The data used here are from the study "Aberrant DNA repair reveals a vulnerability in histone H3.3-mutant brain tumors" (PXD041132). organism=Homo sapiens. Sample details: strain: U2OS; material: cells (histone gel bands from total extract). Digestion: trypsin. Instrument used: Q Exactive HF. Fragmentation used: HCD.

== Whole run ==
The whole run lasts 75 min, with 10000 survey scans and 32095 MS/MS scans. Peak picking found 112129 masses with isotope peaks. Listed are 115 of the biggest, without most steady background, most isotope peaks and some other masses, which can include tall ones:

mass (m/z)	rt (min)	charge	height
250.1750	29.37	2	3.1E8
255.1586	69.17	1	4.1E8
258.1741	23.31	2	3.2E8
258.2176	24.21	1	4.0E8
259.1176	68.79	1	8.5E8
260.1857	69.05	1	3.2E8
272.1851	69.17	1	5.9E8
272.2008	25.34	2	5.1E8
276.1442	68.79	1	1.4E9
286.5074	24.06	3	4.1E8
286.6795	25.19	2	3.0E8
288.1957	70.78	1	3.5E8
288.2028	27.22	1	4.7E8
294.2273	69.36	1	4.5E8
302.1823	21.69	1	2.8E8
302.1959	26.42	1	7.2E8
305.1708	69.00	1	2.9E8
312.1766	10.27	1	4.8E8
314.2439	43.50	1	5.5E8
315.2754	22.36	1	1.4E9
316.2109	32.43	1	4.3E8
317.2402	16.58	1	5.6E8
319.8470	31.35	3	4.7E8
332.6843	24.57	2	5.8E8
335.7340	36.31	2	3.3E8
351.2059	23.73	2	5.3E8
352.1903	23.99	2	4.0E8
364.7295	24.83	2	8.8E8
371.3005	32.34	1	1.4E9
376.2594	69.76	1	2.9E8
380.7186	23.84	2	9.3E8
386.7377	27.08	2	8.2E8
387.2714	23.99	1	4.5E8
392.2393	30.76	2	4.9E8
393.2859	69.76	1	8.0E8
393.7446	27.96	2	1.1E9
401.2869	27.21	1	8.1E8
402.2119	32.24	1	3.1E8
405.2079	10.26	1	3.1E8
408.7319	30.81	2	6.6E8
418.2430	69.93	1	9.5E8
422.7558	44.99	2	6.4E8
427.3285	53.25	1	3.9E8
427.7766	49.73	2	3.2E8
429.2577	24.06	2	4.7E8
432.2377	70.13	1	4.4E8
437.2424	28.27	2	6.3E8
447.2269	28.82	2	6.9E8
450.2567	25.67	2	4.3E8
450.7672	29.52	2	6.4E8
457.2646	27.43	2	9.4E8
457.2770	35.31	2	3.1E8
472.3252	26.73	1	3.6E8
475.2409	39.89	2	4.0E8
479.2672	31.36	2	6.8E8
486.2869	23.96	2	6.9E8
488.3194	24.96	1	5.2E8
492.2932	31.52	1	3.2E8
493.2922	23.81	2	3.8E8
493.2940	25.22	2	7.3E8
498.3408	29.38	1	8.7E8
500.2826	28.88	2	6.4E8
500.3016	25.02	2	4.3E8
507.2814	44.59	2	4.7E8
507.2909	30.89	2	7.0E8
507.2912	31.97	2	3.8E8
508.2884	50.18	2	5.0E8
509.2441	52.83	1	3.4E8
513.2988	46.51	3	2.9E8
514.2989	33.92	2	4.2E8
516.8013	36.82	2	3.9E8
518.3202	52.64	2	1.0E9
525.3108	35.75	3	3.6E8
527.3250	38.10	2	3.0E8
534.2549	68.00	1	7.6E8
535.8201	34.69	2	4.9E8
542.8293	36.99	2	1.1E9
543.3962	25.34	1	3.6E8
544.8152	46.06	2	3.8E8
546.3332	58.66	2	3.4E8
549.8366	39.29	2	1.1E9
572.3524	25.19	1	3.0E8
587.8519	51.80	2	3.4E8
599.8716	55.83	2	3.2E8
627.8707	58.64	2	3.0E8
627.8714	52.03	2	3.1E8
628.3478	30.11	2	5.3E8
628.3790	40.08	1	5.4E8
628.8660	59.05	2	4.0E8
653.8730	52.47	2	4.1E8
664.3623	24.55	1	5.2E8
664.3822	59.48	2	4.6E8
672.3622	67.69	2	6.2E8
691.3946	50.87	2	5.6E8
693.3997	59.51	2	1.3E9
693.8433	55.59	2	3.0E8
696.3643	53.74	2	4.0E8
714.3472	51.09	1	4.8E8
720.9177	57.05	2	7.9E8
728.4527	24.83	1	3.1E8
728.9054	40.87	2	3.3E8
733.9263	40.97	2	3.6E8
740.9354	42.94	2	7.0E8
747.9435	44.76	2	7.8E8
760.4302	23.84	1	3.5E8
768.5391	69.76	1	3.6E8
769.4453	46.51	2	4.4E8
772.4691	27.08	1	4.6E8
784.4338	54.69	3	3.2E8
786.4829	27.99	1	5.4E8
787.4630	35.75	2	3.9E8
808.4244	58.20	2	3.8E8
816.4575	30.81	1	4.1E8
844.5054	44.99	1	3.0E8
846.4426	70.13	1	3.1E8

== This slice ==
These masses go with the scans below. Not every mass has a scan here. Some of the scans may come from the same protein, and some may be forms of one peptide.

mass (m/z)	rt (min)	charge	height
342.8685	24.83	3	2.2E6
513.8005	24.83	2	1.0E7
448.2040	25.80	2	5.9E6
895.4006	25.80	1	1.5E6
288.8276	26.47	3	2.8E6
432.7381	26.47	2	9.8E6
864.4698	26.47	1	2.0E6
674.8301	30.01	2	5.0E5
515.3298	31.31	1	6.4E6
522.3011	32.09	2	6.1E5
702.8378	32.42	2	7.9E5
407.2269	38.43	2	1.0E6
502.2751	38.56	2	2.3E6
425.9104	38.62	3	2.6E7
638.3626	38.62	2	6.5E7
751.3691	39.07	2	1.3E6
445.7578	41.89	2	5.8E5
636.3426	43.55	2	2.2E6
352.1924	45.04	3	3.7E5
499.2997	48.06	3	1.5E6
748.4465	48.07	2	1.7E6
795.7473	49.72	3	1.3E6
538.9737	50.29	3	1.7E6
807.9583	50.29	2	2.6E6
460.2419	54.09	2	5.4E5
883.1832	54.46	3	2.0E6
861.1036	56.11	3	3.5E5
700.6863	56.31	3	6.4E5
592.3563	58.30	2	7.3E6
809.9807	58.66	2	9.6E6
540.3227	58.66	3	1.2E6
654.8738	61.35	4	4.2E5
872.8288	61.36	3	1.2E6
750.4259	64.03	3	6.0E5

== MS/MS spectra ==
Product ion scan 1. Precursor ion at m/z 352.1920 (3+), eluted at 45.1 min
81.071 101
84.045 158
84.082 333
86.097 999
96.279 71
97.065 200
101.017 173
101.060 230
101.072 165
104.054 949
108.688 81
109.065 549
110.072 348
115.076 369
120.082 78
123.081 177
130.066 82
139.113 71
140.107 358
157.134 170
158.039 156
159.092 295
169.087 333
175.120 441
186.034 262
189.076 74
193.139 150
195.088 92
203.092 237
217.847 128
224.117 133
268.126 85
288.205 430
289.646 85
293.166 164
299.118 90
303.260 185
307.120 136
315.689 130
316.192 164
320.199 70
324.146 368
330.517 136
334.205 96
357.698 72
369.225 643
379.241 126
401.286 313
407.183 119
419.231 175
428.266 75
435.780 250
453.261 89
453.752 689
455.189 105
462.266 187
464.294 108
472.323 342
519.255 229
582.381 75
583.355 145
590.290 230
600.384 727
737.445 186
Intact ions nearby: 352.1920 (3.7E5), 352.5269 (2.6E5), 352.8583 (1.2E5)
Putative IDs: {"MWHQALLR": "very high"}
Peak annotations: L/I immonium = 86.10; M immonium = 104.05; y(5) = 600.38; y(7)-NH3 2+ = 453.75; y(6) 2+ = 369.23; y(1) = 175.12; y(2) = 288.21; internal WH = 324.15; H immonium = 110.07; y(4) = 472.32; y(3) = 401.29; W immonium = 159.09; y(7) 2+ = 462.27; y(6) = 737.45; Q immonium = 101.07; Q-NH3 immonium = 84.05; y(5)-NH3 = 583.36; b(3) = 455.19

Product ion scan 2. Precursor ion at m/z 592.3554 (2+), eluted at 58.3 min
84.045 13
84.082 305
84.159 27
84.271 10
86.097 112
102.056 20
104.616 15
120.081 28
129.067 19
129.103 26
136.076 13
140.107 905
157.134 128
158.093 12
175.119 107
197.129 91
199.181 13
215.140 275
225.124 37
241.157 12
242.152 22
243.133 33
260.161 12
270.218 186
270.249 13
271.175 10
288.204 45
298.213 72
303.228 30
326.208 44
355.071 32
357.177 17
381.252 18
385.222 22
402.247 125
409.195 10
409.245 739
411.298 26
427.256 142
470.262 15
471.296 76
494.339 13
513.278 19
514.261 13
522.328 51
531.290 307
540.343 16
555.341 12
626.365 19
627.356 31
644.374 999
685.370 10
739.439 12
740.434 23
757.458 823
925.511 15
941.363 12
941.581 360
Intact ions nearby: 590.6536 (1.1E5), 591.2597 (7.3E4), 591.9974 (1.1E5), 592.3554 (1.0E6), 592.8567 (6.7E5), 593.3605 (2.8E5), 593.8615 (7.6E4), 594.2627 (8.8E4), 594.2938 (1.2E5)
Putative IDs: {"EIK[+56.0262]ILENLR": "high"}
Peak annotations: y(5) = 644.37; y(6) = 757.46; b(3)-H2O = 409.25; y(7) = 941.58; y(4) = 531.29; a(2) = 215.14; internal IK[+56.0262]-CO = 270.22; b(3) = 427.26; y(3) = 402.25; L/I immonium = 86.10; y(1) = 175.12; y(7) 2+ = 471.30; internal IK[+56.0262] = 298.21; b(4)-H2O = 522.33; y(2) = 288.20; b(2)-H2O = 225.12; b(2) = 243.13; internal IK[+56.0262]I = 411.30; y(6)-NH3 = 740.43; y(3)-NH3 = 385.22; a(1) = 102.06; y(5)-H2O = 626.37; y(4)-H2O = 513.28; internal LEN = 357.18; b(4) = 540.34; internal ILEN = 470.26; E-H2O immonium = 84.05; y(4)-NH3 = 514.26; y(1)-NH3 = 158.09; y(2)-NH3 = 271.18

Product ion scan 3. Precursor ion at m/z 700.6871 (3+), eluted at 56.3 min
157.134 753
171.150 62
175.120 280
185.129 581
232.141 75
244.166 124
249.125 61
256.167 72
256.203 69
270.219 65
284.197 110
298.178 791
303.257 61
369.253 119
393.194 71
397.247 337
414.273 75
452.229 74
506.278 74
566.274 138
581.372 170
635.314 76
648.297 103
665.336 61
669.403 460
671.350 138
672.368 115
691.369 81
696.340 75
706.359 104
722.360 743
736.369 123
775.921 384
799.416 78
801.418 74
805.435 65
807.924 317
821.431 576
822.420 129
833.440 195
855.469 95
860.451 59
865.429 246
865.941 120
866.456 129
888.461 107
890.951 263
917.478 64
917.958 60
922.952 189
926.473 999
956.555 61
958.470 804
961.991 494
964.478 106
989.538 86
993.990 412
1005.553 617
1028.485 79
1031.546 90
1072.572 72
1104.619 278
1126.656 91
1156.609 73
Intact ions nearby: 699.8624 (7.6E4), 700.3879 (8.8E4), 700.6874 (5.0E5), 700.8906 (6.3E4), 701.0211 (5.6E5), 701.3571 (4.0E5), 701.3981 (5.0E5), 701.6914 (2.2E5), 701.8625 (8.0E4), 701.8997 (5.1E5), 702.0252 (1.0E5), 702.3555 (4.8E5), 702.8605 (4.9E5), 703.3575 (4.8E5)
Putative IDs: {"LAADDFRVK[+56.0262]YETELAM[+15.9949]R": "high"}
Peak annotations: y(15)-CH4SO 2+ = 926.47; y(15) 2+ = 958.47; a(2) = 157.13; b(2) = 185.13; y(16)-CH4SO 2+ = 961.99; y(16) 2+ = 993.99; y(12)-CH4SO 2+ = 775.92; y(12) 2+ = 807.92; y(1) = 175.12; y(14)-CH4SO 2+ = 890.95; y(13) 2+ = 865.43; y(13)-CH4SO 2+ = 833.44; y(14) 2+ = 922.95; y(6) = 736.37; y(6)-CH4SO = 672.37; b(8) = 888.46; y(8)-CH4SO = 964.48; y(8) = 1028.49; y(12)-NH3 2+ = 799.42; y(4) = 506.28; y(7)-CH4SO = 801.42; b(3) = 256.17; y(3) = 393.19

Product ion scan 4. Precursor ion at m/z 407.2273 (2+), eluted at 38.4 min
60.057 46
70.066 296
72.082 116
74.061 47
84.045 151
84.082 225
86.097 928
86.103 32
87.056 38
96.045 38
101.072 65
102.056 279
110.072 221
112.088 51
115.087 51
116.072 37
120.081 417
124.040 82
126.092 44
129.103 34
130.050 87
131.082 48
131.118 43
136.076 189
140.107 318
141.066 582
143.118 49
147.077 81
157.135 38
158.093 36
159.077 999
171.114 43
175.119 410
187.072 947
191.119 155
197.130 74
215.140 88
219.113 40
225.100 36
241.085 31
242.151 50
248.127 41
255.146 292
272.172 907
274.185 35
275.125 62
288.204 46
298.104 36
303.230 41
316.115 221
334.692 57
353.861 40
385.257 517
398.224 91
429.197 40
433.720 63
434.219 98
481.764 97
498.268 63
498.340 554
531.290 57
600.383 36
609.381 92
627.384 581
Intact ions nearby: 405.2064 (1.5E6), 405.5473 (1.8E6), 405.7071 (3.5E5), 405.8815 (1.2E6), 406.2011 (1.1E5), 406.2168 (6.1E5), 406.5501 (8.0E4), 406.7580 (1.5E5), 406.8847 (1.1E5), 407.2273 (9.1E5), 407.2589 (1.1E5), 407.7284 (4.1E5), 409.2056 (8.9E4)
Putative IDs: {"GEEIIPR": "low", "GEELLPR": "low"}
The sequence fits with Ile and with Leu.
Peak annotations under the best match: a(2) = 159.08; b(2) = 187.07; L/I immonium = 86.10; y(2) = 272.17; y(5) = 627.38; y(4) = 498.34; y(3) = 385.26; y(1) = 175.12; P immonium = 70.07; y(2)-NH3 = 255.15; E immonium = 102.06; b(3) = 316.12; E-H2O immonium = 84.05; p-H2O 2+ = 398.22; R-NH3 immonium = 112.09; b(4) = 429.20; y(1)-NH3 = 158.09; b(3)-H2O = 298.10

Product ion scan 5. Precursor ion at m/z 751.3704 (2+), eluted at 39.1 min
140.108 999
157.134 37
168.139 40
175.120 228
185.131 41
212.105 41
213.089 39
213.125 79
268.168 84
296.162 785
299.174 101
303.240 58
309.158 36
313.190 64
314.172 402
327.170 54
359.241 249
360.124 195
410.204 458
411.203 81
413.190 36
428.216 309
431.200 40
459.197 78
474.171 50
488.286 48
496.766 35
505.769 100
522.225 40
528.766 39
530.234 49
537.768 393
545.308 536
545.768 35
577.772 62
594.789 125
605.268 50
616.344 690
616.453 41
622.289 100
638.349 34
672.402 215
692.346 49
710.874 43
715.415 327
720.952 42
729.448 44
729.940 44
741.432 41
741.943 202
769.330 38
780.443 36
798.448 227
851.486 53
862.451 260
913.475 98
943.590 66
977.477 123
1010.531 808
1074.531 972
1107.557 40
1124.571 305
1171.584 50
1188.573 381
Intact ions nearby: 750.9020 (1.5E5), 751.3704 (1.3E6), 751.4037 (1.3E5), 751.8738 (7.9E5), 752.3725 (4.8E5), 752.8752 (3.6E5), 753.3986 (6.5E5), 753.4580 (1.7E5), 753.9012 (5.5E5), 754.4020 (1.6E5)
Putative IDs: {"EK[+56.0262]NPDM[+15.9949]VAGEK[+56.0262]R": "high"}
Peak annotations: y(9) = 1074.53; y(9)-CH4SO = 1010.53; b(2)-H2O = 296.16; y(5) = 616.34; y(4) = 545.31; b(3)-H2O = 410.20; b(2) = 314.17; y(9) 2+ = 537.77; y(10) = 1188.57; y(6) = 715.42; b(3) = 428.22; y(10)-CH4SO = 1124.57; y(7) = 862.45; y(2) = 359.24; y(1) = 175.12; y(7)-CH4SO = 798.45; internal PDM[+15.9949] = 360.12; y(10) 2+ = 594.79; y(8) = 977.48; internal K[+56.0262]N = 299.17; b(5)-H2O = 622.29; y(9)-CH4SO 2+ = 505.77; y(8)-CH4SO = 913.48; internal PDM[+15.9949]VA = 530.23; y(3) = 488.29; internal NP = 212.11; internal PD = 213.09; y(9)-H2O 2+ = 528.77; b(6)-H2O = 769.33

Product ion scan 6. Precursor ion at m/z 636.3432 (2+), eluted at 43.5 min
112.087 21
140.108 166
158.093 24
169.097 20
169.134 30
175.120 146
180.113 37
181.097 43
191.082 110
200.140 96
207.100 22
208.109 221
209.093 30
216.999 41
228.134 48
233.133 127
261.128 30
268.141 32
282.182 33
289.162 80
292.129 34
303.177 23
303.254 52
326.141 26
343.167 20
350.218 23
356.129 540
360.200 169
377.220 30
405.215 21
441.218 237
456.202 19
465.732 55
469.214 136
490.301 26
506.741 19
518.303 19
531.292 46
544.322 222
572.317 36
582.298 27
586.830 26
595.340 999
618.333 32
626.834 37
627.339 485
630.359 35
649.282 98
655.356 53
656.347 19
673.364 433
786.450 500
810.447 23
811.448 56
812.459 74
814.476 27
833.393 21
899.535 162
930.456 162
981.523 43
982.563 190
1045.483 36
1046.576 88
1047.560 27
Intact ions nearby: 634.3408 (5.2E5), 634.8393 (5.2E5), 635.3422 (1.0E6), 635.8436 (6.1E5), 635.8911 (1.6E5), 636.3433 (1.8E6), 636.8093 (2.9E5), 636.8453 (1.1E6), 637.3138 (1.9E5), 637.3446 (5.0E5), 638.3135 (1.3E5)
Putative IDs: {"QPM[+15.9949]ILEK[+56.0262]GQR": "high"}
Peak annotations: b(3)-NH3 = 356.13; y(6) = 786.45; p-H2O 2+ = 627.34; y(5) = 673.36; y(4) = 544.32; b(2)-H2O = 208.11; y(3) = 360.20; y(7) = 899.54; y(1) = 175.12; b(4)-NH3 = 469.21; internal M[+15.9949]I-CO = 233.13; y(8) = 1046.58; y(5)-H2O = 655.36; y(9) 2+ = 572.32; internal M[+15.9949]I = 261.13; b(2)-NH3 = 209.09; b(5)-NH3 = 582.30; y(1)-NH3 = 158.09; y(2) = 303.18; R-NH3 immonium = 112.09

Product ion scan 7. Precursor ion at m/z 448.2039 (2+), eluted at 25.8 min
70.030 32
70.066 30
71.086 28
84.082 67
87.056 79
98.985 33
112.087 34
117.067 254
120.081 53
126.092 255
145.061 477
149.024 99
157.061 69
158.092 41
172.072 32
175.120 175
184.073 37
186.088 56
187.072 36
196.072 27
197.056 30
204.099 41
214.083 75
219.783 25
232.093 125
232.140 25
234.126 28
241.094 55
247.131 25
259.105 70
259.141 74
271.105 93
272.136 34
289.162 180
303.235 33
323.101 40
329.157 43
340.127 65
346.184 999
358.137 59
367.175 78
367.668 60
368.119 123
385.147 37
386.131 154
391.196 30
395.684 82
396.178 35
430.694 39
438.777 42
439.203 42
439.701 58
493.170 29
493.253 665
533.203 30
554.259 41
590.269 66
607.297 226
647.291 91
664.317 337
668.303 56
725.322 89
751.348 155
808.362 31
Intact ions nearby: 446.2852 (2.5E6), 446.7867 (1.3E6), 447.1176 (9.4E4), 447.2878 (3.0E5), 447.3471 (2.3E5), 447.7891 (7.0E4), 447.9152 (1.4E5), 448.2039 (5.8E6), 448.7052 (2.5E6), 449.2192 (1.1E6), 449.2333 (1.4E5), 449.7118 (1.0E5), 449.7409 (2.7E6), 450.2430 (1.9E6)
Putative IDs: {"SGSGNFGGGR": "very high"}
Peak annotations: y(4) = 346.18; y(5) = 493.25; b(2) = 145.06; y(7) = 664.32; a(2) = 117.07; y(6) = 607.30; y(3) = 289.16; y(1) = 175.12; y(8) = 751.35; b(5)-NH3 = 386.13; b(3) = 232.09; b(4)-H2O = 271.11; y(7)-NH3 = 647.29; y(9)-H2O 2+ = 395.68; N immonium = 87.06; y(8)-H2O 2+ = 367.18; b(3)-H2O = 214.08; internal SGN = 259.11; y(6)-NH3 = 590.27; y(8)-NH3 2+ = 367.67; internal SGN-H2O = 241.09; F immonium = 120.08; y(4)-NH3 = 329.16; p-H2O 2+ = 439.20; a(3) = 204.10; y(1)-NH3 = 158.09; b(5)-H2O = 385.15; y(9)-NH3 2+ = 396.18; R-NH3 immonium = 112.09; y(3)-NH3 = 272.14; internal GN = 172.07; y(9) = 808.36; b(6)-NH3 = 533.20; y(5) 2+ = 247.13; y(2) = 232.14

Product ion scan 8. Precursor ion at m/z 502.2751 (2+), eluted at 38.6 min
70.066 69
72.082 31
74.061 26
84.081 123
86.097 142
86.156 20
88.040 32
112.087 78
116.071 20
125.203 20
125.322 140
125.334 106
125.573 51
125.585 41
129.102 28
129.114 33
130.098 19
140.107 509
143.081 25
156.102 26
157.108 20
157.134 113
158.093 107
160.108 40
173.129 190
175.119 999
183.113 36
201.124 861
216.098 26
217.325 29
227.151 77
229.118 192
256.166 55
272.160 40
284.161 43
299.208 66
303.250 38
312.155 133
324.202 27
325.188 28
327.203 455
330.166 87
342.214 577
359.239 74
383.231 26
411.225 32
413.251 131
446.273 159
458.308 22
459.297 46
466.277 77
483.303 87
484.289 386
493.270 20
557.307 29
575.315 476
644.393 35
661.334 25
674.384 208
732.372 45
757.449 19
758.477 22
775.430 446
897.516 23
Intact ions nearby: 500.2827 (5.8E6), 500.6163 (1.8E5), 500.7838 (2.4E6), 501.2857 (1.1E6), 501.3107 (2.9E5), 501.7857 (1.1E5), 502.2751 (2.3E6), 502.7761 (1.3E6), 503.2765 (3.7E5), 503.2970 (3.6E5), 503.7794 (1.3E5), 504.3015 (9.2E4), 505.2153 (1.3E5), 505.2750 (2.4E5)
Putative IDs: {"DITVESK[+56.0262]R": "high"}
Peak annotations: y(1) = 175.12; a(2) = 201.12; y(2)-NH3 = 342.21; y(4) = 575.32; y(6) = 775.43; y(5) = 674.38; b(2) = 229.12; y(3) = 446.27; L/I immonium = 86.10; b(3)-H2O = 312.16; y(1)-NH3 = 158.09; b(3) = 330.17; R-NH3 immonium = 112.09; y(2) = 359.24; internal SK[+56.0262] = 272.16; R immonium = 129.11; b(4)-H2O = 411.23; a(1) = 88.04; V immonium = 72.08; y(4)-H2O = 557.31; T immonium = 74.06; p-H2O 2+ = 493.27; y(1)-H2O = 157.11

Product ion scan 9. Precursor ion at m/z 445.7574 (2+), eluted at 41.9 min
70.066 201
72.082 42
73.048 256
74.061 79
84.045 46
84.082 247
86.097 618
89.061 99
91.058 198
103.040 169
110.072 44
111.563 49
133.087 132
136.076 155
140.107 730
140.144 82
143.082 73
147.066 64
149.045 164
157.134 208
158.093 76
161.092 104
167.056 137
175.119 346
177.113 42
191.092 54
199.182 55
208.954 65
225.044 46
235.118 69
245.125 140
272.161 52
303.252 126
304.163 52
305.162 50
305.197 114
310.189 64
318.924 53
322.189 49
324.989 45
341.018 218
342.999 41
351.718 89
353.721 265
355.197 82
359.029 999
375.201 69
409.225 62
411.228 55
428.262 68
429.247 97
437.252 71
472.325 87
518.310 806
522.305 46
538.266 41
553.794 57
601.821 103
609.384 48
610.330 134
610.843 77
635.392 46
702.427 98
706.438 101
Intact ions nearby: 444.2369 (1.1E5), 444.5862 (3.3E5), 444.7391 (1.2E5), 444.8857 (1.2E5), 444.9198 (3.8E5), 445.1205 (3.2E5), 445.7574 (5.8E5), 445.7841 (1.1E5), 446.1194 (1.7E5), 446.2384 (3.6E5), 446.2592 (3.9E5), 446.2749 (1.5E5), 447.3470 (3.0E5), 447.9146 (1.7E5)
Putative IDs: {"TSK[+56.0262]PVFR": "high"}
Peak annotations: y(4) = 518.31; y(1) = 175.12; P immonium = 70.07; a(2) = 161.09; y(5) = 702.43; y(5) 2+ = 351.72; b(3)-H2O = 355.20; a(1) = 74.06; y(1)-NH3 = 158.09; p-NH3 2+ = 437.25; y(2)-NH3 = 305.16; y(2) = 322.19; V immonium = 72.08

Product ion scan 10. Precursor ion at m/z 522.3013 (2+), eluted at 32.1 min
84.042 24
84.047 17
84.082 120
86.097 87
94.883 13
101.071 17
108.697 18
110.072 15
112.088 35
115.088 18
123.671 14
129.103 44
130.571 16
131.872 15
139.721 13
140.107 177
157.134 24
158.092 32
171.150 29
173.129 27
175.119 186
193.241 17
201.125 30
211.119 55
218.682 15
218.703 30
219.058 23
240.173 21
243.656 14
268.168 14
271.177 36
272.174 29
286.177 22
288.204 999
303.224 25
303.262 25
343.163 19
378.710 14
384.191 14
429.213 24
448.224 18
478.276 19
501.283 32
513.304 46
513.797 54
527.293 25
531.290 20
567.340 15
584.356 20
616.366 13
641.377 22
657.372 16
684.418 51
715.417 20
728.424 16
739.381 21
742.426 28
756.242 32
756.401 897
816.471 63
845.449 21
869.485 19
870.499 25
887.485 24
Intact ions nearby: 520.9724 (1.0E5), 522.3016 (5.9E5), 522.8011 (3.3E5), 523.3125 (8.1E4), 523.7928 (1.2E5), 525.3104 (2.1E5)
Putative IDs: {"ARTK[+56.0262]AGDLR": "high"}
Peak annotations: y(2) = 288.20; b(7) = 756.40; y(1) = 175.12; L/I immonium = 86.10; y(7) = 816.47; b(2)-NH3 = 211.12; p-NH3 2+ = 513.80; p-H2O 2+ = 513.30; y(2)-NH3 = 271.18; R-NH3 immonium = 112.09; y(1)-NH3 = 158.09; internal TK[+56.0262] = 286.18; b(6) = 641.38; b(7)-NH3 = 739.38; b(5) = 584.36; y(5) = 531.29; y(6) = 715.42; b(8) = 869.49; y(8)-NH3 2+ = 478.28; b(7) 2+ = 378.71; internal TK[+56.0262]-H2O = 268.17

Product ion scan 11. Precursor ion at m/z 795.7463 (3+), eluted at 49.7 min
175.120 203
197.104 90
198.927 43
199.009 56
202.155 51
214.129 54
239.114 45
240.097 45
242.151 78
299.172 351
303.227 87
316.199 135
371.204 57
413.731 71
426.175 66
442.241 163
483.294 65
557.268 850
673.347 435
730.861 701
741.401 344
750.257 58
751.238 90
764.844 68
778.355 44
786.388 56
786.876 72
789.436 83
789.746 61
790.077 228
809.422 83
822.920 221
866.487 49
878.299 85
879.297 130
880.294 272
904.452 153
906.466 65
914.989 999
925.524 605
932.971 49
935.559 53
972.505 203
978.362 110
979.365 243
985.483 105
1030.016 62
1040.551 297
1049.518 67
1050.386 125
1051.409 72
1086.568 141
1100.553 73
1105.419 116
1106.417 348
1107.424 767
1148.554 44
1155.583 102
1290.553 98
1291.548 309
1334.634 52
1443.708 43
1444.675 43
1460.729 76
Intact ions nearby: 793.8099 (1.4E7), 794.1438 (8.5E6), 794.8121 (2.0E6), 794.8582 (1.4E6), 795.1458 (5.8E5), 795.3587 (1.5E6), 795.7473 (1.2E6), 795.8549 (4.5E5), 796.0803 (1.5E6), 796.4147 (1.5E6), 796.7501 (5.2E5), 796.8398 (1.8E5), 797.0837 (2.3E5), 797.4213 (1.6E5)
Putative IDs: {"GRIDDLRYQIDDK[+56.0262]PNNQIR": "high"}
Peak annotations: y(14) 2+ = 914.99; b(5) = 557.27; b(12) 2+ = 730.86; y(7) = 925.52; b(11) 2+ = 673.35; y(6) = 741.40; y(8) = 1040.55; p-NH3 3+ = 790.08; b(13) 2+ = 822.92; y(15) 2+ = 972.51; y(1) = 175.12; b(4) = 442.24; b(16) 2+ = 985.48; y(9) = 1155.58; b(2)-NH3 = 197.10; b(7)-NH3 = 809.42; internal QI = 242.15; b(12) = 1460.73; b(9)-NH3 = 1100.55; b(7) 2+ = 413.73; b(17) 2+ = 1049.52; y(16) 2+ = 1030.02; p-H2O 3+ = 789.75; y(6) 2+ = 371.20; b(2) = 214.13

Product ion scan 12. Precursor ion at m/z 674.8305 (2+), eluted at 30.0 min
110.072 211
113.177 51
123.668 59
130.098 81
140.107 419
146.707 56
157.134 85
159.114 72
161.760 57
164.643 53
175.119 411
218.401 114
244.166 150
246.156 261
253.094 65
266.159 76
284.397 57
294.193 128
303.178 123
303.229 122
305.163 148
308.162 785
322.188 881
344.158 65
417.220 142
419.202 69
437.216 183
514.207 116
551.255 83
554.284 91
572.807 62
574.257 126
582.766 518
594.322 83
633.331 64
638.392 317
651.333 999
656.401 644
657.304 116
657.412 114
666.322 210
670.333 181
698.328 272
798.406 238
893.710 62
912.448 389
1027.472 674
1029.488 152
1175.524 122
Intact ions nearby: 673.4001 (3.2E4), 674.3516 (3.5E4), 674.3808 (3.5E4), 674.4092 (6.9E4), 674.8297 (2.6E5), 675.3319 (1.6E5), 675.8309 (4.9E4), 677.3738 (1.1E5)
Putative IDs: {"K[+56.0262]HDNFPHNQR": "moderate", "[+56.0262]-KHDNFPHNQR": "very low"}
Same sequence; the site is what is uncertain.
Peak annotations under the best match: y(5) = 651.33; b(2) = 322.19; y(8) = 1027.47; y(9) 2+ = 582.77; y(1) = 175.12; y(7) = 912.45; b(5) = 698.33; y(6) = 798.41; H immonium = 110.07; p-NH3 2+ = 666.32; b(3) = 437.22; a(5) = 670.33; b(2)-NH3 = 305.16; y(3) = 417.22; a(2) = 294.19; y(9)-NH3 2+ = 574.26; y(2) = 303.18; internal HDNF = 514.21; y(4) = 554.28; a(1) = 157.13; b(4) = 551.26; b(3)-H2O = 419.20; internal HD = 253.09

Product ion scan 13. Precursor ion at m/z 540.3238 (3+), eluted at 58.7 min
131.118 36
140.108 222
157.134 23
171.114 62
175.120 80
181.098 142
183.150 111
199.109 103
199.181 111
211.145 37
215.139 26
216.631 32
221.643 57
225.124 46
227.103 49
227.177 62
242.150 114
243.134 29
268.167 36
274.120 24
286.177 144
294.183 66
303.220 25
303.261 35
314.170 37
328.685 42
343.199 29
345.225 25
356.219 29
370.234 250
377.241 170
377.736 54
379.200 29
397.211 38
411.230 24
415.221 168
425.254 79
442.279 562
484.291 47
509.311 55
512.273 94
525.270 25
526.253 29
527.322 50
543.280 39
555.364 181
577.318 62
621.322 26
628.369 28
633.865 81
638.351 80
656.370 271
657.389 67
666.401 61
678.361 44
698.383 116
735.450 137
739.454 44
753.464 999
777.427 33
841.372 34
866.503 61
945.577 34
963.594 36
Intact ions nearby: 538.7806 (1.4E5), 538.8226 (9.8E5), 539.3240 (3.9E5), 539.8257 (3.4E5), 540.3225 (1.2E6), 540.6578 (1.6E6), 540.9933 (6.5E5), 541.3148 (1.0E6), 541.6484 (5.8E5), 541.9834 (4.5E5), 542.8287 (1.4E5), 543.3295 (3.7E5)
Putative IDs: {"IQTK[+56.0262]EPLPTLPLGR": "high"}
Peak annotations: y(7) = 753.46; y(4) = 442.28; b(5) = 656.37; y(5) = 555.36; internal TK[+56.0262]E = 415.22; internal TK[+56.0262] = 286.18; internal PT-H2O = 181.10; y(7)-H2O = 735.45; b(2) = 242.15; internal PL-CO = 183.15; internal PT = 199.11; internal TK[+56.0262]EP = 512.27; b(5)-H2O = 638.35; y(1) = 175.12; y(4)-NH3 = 425.25; internal LG = 171.11; b(7) = 866.50; y(4) 2+ = 221.64; b(4)-H2O = 509.31; b(4) = 527.32; internal EP = 227.10; b(2)-NH3 = 225.12; b(5) 2+ = 328.69; internal QTK[+56.0262]E = 543.28; internal TK[+56.0262]E-H2O = 397.21; internal PL = 211.15; internal K[+56.0262]E = 314.17; internal PLG = 268.17; b(3) = 343.20; a(5) = 628.37; internal TL = 215.14; y(3) = 345.23

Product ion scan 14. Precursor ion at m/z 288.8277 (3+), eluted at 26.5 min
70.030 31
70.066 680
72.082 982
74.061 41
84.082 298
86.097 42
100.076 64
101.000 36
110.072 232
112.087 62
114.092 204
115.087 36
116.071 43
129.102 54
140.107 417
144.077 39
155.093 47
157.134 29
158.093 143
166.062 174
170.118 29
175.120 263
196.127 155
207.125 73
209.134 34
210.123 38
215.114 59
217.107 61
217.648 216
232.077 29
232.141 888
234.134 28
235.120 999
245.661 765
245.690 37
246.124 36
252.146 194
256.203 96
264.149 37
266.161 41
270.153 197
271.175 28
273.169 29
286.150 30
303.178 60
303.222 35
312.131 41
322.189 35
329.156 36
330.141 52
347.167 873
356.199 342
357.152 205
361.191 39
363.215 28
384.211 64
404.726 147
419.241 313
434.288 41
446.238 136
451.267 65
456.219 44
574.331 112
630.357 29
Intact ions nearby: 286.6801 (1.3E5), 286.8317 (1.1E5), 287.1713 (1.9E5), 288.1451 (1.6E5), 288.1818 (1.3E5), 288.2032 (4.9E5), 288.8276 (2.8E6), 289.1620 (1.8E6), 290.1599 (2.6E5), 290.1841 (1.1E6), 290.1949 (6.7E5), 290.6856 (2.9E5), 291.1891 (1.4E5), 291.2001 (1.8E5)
Putative IDs: {"PHK[+56.0262]VDGR": "high"}
Peak annotations: b(2) = 235.12; V immonium = 72.08; y(2) = 232.14; y(3) = 347.17; P immonium = 70.07; b(3) = 419.24; y(1) = 175.12; H immonium = 110.07; y(1)-NH3 = 158.09; y(4) = 446.24; a(2) = 207.13; y(6) 2+ = 384.21; R-NH3 immonium = 112.09; b(2)-H2O = 217.11; y(2)-NH3 = 215.11; y(3)-NH3 = 330.14; b(3) 2+ = 210.12; y(3)-H2O = 329.16; internal HK[+56.0262] = 322.19; y(5) = 630.36

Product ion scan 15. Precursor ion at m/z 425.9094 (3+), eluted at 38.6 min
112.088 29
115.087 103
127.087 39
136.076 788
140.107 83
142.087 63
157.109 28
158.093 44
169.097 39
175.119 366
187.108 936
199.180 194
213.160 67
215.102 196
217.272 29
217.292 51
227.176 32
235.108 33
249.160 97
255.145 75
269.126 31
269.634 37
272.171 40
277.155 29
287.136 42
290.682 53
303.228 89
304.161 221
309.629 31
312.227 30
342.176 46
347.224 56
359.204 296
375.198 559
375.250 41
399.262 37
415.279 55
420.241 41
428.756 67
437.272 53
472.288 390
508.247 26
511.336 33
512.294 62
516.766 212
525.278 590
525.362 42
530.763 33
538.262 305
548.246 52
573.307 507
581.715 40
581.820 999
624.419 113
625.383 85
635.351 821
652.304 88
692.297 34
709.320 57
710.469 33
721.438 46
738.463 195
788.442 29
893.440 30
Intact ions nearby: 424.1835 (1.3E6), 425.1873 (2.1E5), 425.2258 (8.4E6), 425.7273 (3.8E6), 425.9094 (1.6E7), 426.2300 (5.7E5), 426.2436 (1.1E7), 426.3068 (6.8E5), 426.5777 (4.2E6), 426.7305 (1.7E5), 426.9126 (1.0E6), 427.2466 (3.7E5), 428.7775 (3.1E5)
Putative IDs: {"LLRK[+56.0262]GNYAER": "high"}
Peak annotations: y(9) 2+ = 581.82; Y immonium = 136.08; y(8) 2+ = 525.28; y(3) = 375.20; y(9)-NH3 2+ = 573.31; y(1) = 175.12; y(4) = 538.26; y(2) = 304.16; y(8)-NH3 2+ = 516.77; b(6) = 738.46; a(2) = 199.18; b(5) = 624.42; y(5) = 652.30; internal RK[+56.0262]GN = 512.29; y(6) = 709.32; b(6)-NH3 = 721.44; y(1)-NH3 = 158.09; y(2)-NH3 = 287.14; y(4) 2+ = 269.63; y(6)-NH3 = 692.30; internal YA = 235.11; a(6) = 710.47; internal LRK[+56.0262]G = 511.34; b(2) = 227.18; y(7) = 893.44; R-NH3 immonium = 112.09; y(1)-H2O = 157.11

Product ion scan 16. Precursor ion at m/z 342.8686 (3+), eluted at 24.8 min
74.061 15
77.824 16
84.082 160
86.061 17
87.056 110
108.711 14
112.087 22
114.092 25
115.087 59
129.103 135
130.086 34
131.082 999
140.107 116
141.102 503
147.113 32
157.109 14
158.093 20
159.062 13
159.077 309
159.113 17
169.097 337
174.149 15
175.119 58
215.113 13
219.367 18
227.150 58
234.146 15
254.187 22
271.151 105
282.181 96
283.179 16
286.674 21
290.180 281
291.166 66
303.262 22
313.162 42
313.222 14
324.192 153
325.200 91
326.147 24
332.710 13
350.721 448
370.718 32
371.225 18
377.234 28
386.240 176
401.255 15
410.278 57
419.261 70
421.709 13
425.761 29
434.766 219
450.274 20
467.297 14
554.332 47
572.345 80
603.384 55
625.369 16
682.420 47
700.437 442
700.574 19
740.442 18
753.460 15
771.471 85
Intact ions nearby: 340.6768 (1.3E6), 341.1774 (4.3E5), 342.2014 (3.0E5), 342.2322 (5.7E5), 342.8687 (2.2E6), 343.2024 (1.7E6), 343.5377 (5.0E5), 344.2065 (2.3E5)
Putative IDs: {"SAPAPK[+56.0262]KGSK": "high"}
Peak annotations: a(2) = 131.08; internal AP-CO = 141.10; y(6) 2+ = 350.72; y(6) = 700.44; internal AP = 169.10; b(2) = 159.08; y(8) 3+ = 290.18; y(8) 2+ = 434.77; y(7) 2+ = 386.24; K-NH3 immonium = 84.08; y(1)-H2O = 129.10; internal PK[+56.0262] = 282.18; y(7) = 771.47; y(4) = 419.26; y(3) = 291.17; internal PK[+56.0262]K = 410.28; y(5) = 603.38; internal PK[+56.0262]KGS = 554.33; y(6)-H2O = 682.42; y(1)-NH3 = 130.09; y(1) = 147.11; y(8)-H2O 2+ = 425.76; y(7)-H2O 2+ = 377.23; internal PK[+56.0262]-CO = 254.19; internal PAPK[+56.0262] = 450.27; y(7)-H2O = 753.46; y(2) = 234.15; y(4)-H2O = 401.26; y(1) 2+ = 74.06; internal K[+56.0262]K = 313.22; internal PK[+56.0262]KG = 467.30

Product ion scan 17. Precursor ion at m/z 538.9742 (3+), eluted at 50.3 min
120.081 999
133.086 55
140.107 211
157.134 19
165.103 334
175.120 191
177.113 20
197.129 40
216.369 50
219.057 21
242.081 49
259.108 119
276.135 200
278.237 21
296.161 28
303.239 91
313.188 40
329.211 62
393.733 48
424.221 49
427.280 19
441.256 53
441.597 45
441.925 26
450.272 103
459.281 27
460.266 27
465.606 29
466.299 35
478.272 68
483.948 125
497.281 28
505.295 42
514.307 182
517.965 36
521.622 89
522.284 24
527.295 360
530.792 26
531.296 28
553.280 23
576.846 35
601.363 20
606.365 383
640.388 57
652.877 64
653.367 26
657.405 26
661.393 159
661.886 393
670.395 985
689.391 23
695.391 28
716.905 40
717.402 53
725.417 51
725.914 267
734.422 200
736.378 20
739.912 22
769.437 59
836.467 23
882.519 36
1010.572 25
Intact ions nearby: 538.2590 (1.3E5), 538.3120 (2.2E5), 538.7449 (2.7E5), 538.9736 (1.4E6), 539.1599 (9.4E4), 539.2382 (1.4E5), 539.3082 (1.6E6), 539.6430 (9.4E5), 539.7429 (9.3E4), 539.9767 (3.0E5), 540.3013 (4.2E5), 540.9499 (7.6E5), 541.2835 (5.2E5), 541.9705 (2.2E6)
Putative IDs: {"FQQK[+56.0262]QIENVLRR": "high"}
Peak annotations: F immonium = 120.08; y(10) 2+ = 670.40; y(10)-NH3 2+ = 661.89; y(9) 2+ = 606.37; y(11)-NH3 2+ = 725.91; y(11) 2+ = 734.42; b(2) = 276.14; y(1) = 175.12; y(8) 2+ = 514.31; y(10)-H2O 2+ = 661.39; b(2)-NH3 = 259.11; y(7) 2+ = 450.27; y(5) 2+ = 329.21; y(6)-NH3 = 769.44; y(5)-NH3 = 640.39; y(11)-H2O 2+ = 725.42; y(6) 2+ = 393.73; y(8)-H2O 2+ = 505.30; internal QK[+56.0262] = 313.19; y(7)-NH3 = 882.52; y(5) = 657.41; y(8)-NH3 = 1010.57; y(3)-NH3 = 427.28

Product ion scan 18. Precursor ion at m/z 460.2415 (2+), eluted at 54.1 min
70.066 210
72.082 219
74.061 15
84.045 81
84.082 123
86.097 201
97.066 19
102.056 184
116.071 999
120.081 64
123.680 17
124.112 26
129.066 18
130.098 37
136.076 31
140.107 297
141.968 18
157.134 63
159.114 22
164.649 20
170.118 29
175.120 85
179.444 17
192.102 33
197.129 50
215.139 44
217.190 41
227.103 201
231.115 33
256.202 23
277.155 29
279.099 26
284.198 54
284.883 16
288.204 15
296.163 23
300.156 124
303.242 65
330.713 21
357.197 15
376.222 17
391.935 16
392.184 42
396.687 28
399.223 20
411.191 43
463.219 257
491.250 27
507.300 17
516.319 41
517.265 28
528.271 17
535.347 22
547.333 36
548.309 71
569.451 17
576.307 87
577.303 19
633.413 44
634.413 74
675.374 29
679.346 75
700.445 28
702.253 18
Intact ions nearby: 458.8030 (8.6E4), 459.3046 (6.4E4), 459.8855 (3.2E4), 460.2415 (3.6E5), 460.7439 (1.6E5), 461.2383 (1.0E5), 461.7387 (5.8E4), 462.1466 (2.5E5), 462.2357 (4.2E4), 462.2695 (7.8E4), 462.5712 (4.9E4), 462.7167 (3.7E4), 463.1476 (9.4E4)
Putative IDs: {"K[+56.0262]DYLVEP": "high"}
Peak annotations: y(1) = 116.07; b(3) = 463.22; V immonium = 72.08; P immonium = 70.07; L/I immonium = 86.10; y(2)-H2O = 227.10; E immonium = 102.06; b(2) = 300.16; b(4) = 576.31; E-H2O immonium = 84.05; a(4) = 548.31; a(1) = 157.13; internal DYL = 392.18; Y immonium = 136.08; internal YL = 277.16; b(5) = 675.37; internal DYLV = 491.25; internal DY = 279.10; internal YLV = 376.22

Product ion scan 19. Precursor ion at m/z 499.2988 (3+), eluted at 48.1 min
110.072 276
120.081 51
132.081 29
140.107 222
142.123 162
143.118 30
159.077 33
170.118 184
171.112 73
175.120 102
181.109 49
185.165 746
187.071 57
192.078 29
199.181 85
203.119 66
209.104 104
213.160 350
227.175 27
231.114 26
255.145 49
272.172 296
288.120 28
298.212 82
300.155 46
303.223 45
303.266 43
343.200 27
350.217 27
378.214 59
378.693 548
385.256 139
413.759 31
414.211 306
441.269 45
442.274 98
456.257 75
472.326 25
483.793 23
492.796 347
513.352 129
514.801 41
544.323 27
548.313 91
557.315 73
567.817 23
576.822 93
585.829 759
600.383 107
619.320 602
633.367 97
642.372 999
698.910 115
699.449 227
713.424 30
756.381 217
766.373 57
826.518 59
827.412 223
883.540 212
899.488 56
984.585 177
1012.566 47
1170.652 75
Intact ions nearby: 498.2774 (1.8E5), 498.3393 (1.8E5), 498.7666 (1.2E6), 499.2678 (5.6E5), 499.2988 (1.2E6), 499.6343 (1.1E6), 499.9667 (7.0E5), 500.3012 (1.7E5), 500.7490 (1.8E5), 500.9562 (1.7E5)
Putative IDs: {"VLLGETGK[+56.0262]EKLPR": "high"}
Peak annotations: y(11) 2+ = 642.37; y(10) 2+ = 585.83; a(2) = 185.17; b(2) = 213.16; y(8) 2+ = 492.80; y(2) = 272.17; y(7) = 883.54; y(8) = 984.59; y(3) = 385.26; y(4) = 513.35; y(12) 2+ = 698.91; y(1) = 175.12; y(7) 2+ = 442.27; y(11)-H2O 2+ = 633.37; y(10)-H2O 2+ = 576.82; y(9)-H2O 2+ = 548.31; internal LL-CO = 199.18; y(10) = 1170.65; y(9) 2+ = 557.32; internal LG = 171.11; y(6) = 826.52; internal GE = 187.07; y(2)-NH3 = 255.15; internal LGE = 300.16; internal TG = 159.08; y(6) 2+ = 413.76; internal LG-CO = 143.12; internal GET = 288.12; internal TGK[+56.0262] = 343.20; internal LL = 227.18; y(8)-H2O 2+ = 483.79

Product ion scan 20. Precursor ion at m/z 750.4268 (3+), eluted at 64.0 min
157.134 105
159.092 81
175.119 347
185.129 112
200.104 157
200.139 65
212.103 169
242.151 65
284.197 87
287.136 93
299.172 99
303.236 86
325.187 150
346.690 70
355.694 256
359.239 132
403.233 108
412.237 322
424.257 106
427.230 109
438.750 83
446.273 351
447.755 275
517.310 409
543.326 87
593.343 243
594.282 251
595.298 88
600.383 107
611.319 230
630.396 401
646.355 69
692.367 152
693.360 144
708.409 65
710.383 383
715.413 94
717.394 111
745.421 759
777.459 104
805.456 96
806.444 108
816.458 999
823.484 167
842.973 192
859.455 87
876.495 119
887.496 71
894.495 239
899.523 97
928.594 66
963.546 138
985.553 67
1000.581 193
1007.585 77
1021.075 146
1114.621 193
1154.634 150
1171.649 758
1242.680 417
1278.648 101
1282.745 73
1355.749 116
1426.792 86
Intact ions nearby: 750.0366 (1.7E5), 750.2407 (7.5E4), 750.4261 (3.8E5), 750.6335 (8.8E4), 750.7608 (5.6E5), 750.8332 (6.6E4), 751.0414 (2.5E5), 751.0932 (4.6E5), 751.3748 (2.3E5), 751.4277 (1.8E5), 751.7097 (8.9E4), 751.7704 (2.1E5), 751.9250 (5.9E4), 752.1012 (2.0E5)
Putative IDs: {"QASPNIVIALAGNK[+56.0262]ADLASK[+56.0262]R": "high"}
Peak annotations: y(7) = 816.46; y(6) = 745.42; y(10) = 1171.65; y(11) = 1242.68; y(4) = 517.31; y(5) = 630.40; b(7) = 710.38; y(3) = 446.27; y(1) = 175.12; b(6) = 611.32; y(9) = 1114.62; y(8) = 1000.58; internal PN = 212.10; b(2) = 200.10; b(7)-H2O = 692.37; internal PNI = 325.19; b(7)-NH3 = 693.36; y(2) = 359.24; b(9)-H2O = 876.50; internal IA = 185.13; internal AGNK[+56.0262] = 427.23; b(8)-NH3 = 806.44; internal PNIV = 424.26; internal IA-CO = 157.13; internal NK[+56.0262] = 299.17; b(8)-H2O = 805.46; b(3) = 287.14; internal VIA = 284.20; y(13) = 1426.79; b(10) = 1007.59; internal LAG = 242.15; b(14)-H2O 2+ = 708.41

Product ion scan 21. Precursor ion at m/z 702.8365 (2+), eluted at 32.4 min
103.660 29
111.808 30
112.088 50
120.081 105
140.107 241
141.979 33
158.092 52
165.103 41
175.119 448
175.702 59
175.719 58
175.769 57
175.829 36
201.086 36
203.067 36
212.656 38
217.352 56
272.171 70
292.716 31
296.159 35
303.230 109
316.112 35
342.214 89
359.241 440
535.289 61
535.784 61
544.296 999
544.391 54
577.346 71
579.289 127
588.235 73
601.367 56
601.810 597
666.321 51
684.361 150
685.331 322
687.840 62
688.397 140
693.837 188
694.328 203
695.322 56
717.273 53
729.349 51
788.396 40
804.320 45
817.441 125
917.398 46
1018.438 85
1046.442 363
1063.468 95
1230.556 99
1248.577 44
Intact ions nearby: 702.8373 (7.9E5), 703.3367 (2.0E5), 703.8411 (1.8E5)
Putative IDs: {"SDDNRESLEK[+56.0262]R": "high"}
Peak annotations: y(8) 2+ = 544.30; y(9) 2+ = 601.81; y(1) = 175.12; y(2) = 359.24; b(9) = 1046.44; p-NH3 2+ = 694.33; p-H2O 2+ = 693.84; y(5) = 688.40; y(6) = 817.44; b(10) = 1230.56; y(2)-NH3 = 342.21; a(9) = 1018.44; b(5) = 588.24; y(8)-H2O 2+ = 535.29; y(8)-NH3 2+ = 535.78; y(4) = 601.37; b(6) = 717.27; y(1)-NH3 = 158.09; R-NH3 immonium = 112.09; b(8) = 917.40; b(7) = 804.32; b(2) = 203.07

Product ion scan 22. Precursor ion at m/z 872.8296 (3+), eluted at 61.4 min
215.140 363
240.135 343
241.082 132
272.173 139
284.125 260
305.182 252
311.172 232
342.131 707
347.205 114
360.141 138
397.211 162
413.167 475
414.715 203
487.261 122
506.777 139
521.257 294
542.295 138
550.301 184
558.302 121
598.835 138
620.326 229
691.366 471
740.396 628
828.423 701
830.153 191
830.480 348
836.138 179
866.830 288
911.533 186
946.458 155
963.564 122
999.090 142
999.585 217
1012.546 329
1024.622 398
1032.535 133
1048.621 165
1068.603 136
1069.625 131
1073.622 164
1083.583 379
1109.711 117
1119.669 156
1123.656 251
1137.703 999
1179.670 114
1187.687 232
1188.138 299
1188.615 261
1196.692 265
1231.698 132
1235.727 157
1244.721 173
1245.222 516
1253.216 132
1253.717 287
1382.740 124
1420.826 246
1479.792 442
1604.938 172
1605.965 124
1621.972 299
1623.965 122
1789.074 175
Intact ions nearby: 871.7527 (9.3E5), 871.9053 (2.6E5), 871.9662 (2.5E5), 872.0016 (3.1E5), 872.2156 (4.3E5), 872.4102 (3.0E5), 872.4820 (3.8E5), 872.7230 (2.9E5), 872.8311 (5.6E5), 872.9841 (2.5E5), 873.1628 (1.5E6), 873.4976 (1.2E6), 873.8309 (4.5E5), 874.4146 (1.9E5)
Putative IDs: {"EIQTAVRLLLPGELAK[+56.0262]HAVSEGTK": "high"}
Peak annotations: b(10) = 1137.70; y(8) = 828.42; y(14) 2+ = 740.40; y(7) = 691.37; y(14) = 1479.79; b(9) = 1024.62; y(10) = 1083.58; a(2) = 215.14; y(9) = 1012.55; y(5) = 521.26; p-H2O 3+ = 866.83; internal PGE = 284.13; y(3) = 305.18; y(21) 2+ = 1123.66; b(13) = 1420.83; y(22) 2+ = 1187.69; y(6) = 620.33; b(18) 2+ 13C = 999.59; y(8) 2+ = 414.72; b(8) = 911.53; b(16) = 1789.07; b(15) = 1604.94; b(19) 2+ = 1048.62; internal LPGE = 397.21; y(23)-NH3 2+ = 1235.73; b(18) 2+ = 999.09; y(9) 2+ = 506.78; y(11) 2+ = 598.84; y(10) 2+ = 542.30; y(13) = 1382.74; b(17) 2+ = 963.56; a(10) = 1109.71

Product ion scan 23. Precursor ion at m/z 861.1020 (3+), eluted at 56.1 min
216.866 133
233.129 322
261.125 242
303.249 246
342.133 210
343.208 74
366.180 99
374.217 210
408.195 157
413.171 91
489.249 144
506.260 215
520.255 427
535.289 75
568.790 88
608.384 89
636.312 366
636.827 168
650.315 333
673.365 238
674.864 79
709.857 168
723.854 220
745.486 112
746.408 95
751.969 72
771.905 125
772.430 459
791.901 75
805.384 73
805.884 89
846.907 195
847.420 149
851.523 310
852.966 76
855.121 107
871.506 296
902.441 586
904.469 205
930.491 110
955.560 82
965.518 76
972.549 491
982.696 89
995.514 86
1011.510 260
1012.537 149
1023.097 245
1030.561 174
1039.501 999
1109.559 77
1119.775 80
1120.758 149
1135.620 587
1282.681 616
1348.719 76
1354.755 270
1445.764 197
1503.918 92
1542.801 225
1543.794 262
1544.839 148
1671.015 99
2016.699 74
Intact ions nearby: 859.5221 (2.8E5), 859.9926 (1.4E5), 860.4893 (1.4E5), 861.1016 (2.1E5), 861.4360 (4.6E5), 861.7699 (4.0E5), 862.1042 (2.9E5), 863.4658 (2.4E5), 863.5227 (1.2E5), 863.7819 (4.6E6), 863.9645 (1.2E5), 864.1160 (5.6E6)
Putative IDs: {"LTAREAMEHPYFYTVVK[+56.0262]DQAR": "high"}
Peak annotations: b(9) = 1039.50; y(10) = 1282.68; y(9) = 1135.62; b(8) = 902.44; y(8) = 972.55; y(6) = 772.43; b(9) 2+ = 520.26; b(11) 2+ = 650.32; internal PY-CO = 233.13; y(7) = 871.51; y(12) 13C = 1543.79; a(9) = 1011.51; internal PY = 261.13; y(5) = 673.37; y(12) = 1542.80; b(12) 2+ = 723.85; y(3) = 374.22; y(11) = 1445.76; b(14)-H2O 2+ = 846.91; internal PYF = 408.20; y(4) = 489.25; y(12) 2+ = 771.91; b(13) 2+ 13C = 805.88; b(10) 2+ = 568.79; b(13) 2+ = 805.38

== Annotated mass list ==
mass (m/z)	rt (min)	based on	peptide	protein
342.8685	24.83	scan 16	SAPAPK[+56.0262]KGSK	H2BC5 (or a close relative)
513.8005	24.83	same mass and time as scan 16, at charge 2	SAPAPK[+56.0262]KGSK	H2BC5 (or a close relative)
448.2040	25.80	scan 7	SGSGNFGGGR	HNRNPA1 (or a close relative)
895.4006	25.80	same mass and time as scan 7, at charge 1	SGSGNFGGGR	HNRNPA1 (or a close relative)
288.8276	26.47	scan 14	PHK[+56.0262]VDGR	HNRNPA1 (or a close relative)
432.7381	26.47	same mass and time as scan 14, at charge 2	PHK[+56.0262]VDGR	HNRNPA1 (or a close relative)
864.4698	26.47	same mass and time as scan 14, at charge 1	PHK[+56.0262]VDGR	HNRNPA1 (or a close relative)
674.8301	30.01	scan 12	K[+56.0262]HDNFPHNQR (site uncertain)	TSNAX
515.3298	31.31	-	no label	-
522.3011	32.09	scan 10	ARTK[+56.0262]AGDLR	XRCC6
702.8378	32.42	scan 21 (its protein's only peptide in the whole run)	SDDNRESLEK[+56.0262]R	CMPK1 (rests on one peptide)
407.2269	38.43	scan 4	GEEIIPR (only a guess)	MRPS30 (or a close relative), if the peptide is right
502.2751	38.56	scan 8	DITVESK[+56.0262]R	TSNAX
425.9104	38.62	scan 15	LLRK[+56.0262]GNYAER	H2AC6 (or a close relative)
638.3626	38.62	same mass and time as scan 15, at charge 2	LLRK[+56.0262]GNYAER	H2AC6 (or a close relative)
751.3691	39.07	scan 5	EK[+56.0262]NPDM[+15.9949]VAGEK[+56.0262]R	EIF2S2
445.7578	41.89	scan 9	TSK[+56.0262]PVFR	TMEM126A
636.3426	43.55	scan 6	QPM[+15.9949]ILEK[+56.0262]GQR	TUFM
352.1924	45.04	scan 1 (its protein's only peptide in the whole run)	MWHQALLR	CTSA (rests on one peptide)
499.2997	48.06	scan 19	VLLGETGK[+56.0262]EKLPR	RPS11
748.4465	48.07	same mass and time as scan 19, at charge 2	VLLGETGK[+56.0262]EKLPR	RPS11
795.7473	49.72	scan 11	GRIDDLRYQIDDK[+56.0262]PNNQIR	MRPS30
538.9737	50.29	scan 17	FQQK[+56.0262]QIENVLRR	EIF2S2
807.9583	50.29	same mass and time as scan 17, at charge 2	FQQK[+56.0262]QIENVLRR	EIF2S2
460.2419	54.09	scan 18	K[+56.0262]DYLVEP	ACOT9
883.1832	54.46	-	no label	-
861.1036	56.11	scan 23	LTAREAMEHPYFYTVVK[+56.0262]DQAR	CSNK2A1 (or a close relative)
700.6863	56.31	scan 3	LAADDFRVK[+56.0262]YETELAM[+15.9949]R	KRT18 (or a close relative)
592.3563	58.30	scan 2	EIK[+56.0262]ILENLR	CSNK2A1 (or a close relative)
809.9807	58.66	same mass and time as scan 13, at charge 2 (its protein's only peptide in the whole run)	IQTK[+56.0262]EPLPTLPLGR	HTRA2 (rests on one peptide)
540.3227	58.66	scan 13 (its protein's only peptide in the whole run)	IQTK[+56.0262]EPLPTLPLGR	HTRA2 (rests on one peptide)
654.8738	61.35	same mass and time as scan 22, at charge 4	EIQTAVRLLLPGELAK[+56.0262]HAVSEGTK	H2BC5 (or a close relative)
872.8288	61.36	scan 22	EIQTAVRLLLPGELAK[+56.0262]HAVSEGTK	H2BC5 (or a close relative)
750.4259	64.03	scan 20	QASPNIVIALAGNK[+56.0262]ADLASK[+56.0262]R	RAB5C

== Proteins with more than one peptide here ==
- Scans 2 and 23: 2 peptides of Casein kinase II subunit alpha (CSNK2A1, P68400). These scans cover residues 81-89 and 313-333 of its 391 residues. Each could also come from a close relative.
- Scans 5 and 17: 2 peptides of Eukaryotic translation initiation factor 2 subunit 2 (EIF2S2, P20042). These scans cover residues 189-200 and 262-273 of its 333 residues.
- Scans 7 and 14: 2 peptides of Heterogeneous nuclear ribonucleoprotein A1 (HNRNPA1, P09651). These scans cover residues 76-82 and 197-206 of its 372 residues. Each could also come from a close relative.
- Scans 8 and 12: 2 peptides of Translin-associated protein X (TSNAX, Q99598). These scans cover residues 14-23 and 62-69 of its 290 residues.
- Scans 16 and 22: 2 peptides of Histone H2B type 1-D (H2BC5, P58876). These scans cover residues 7-16 and 94-117 of its 126 residues. Each could also come from a close relative.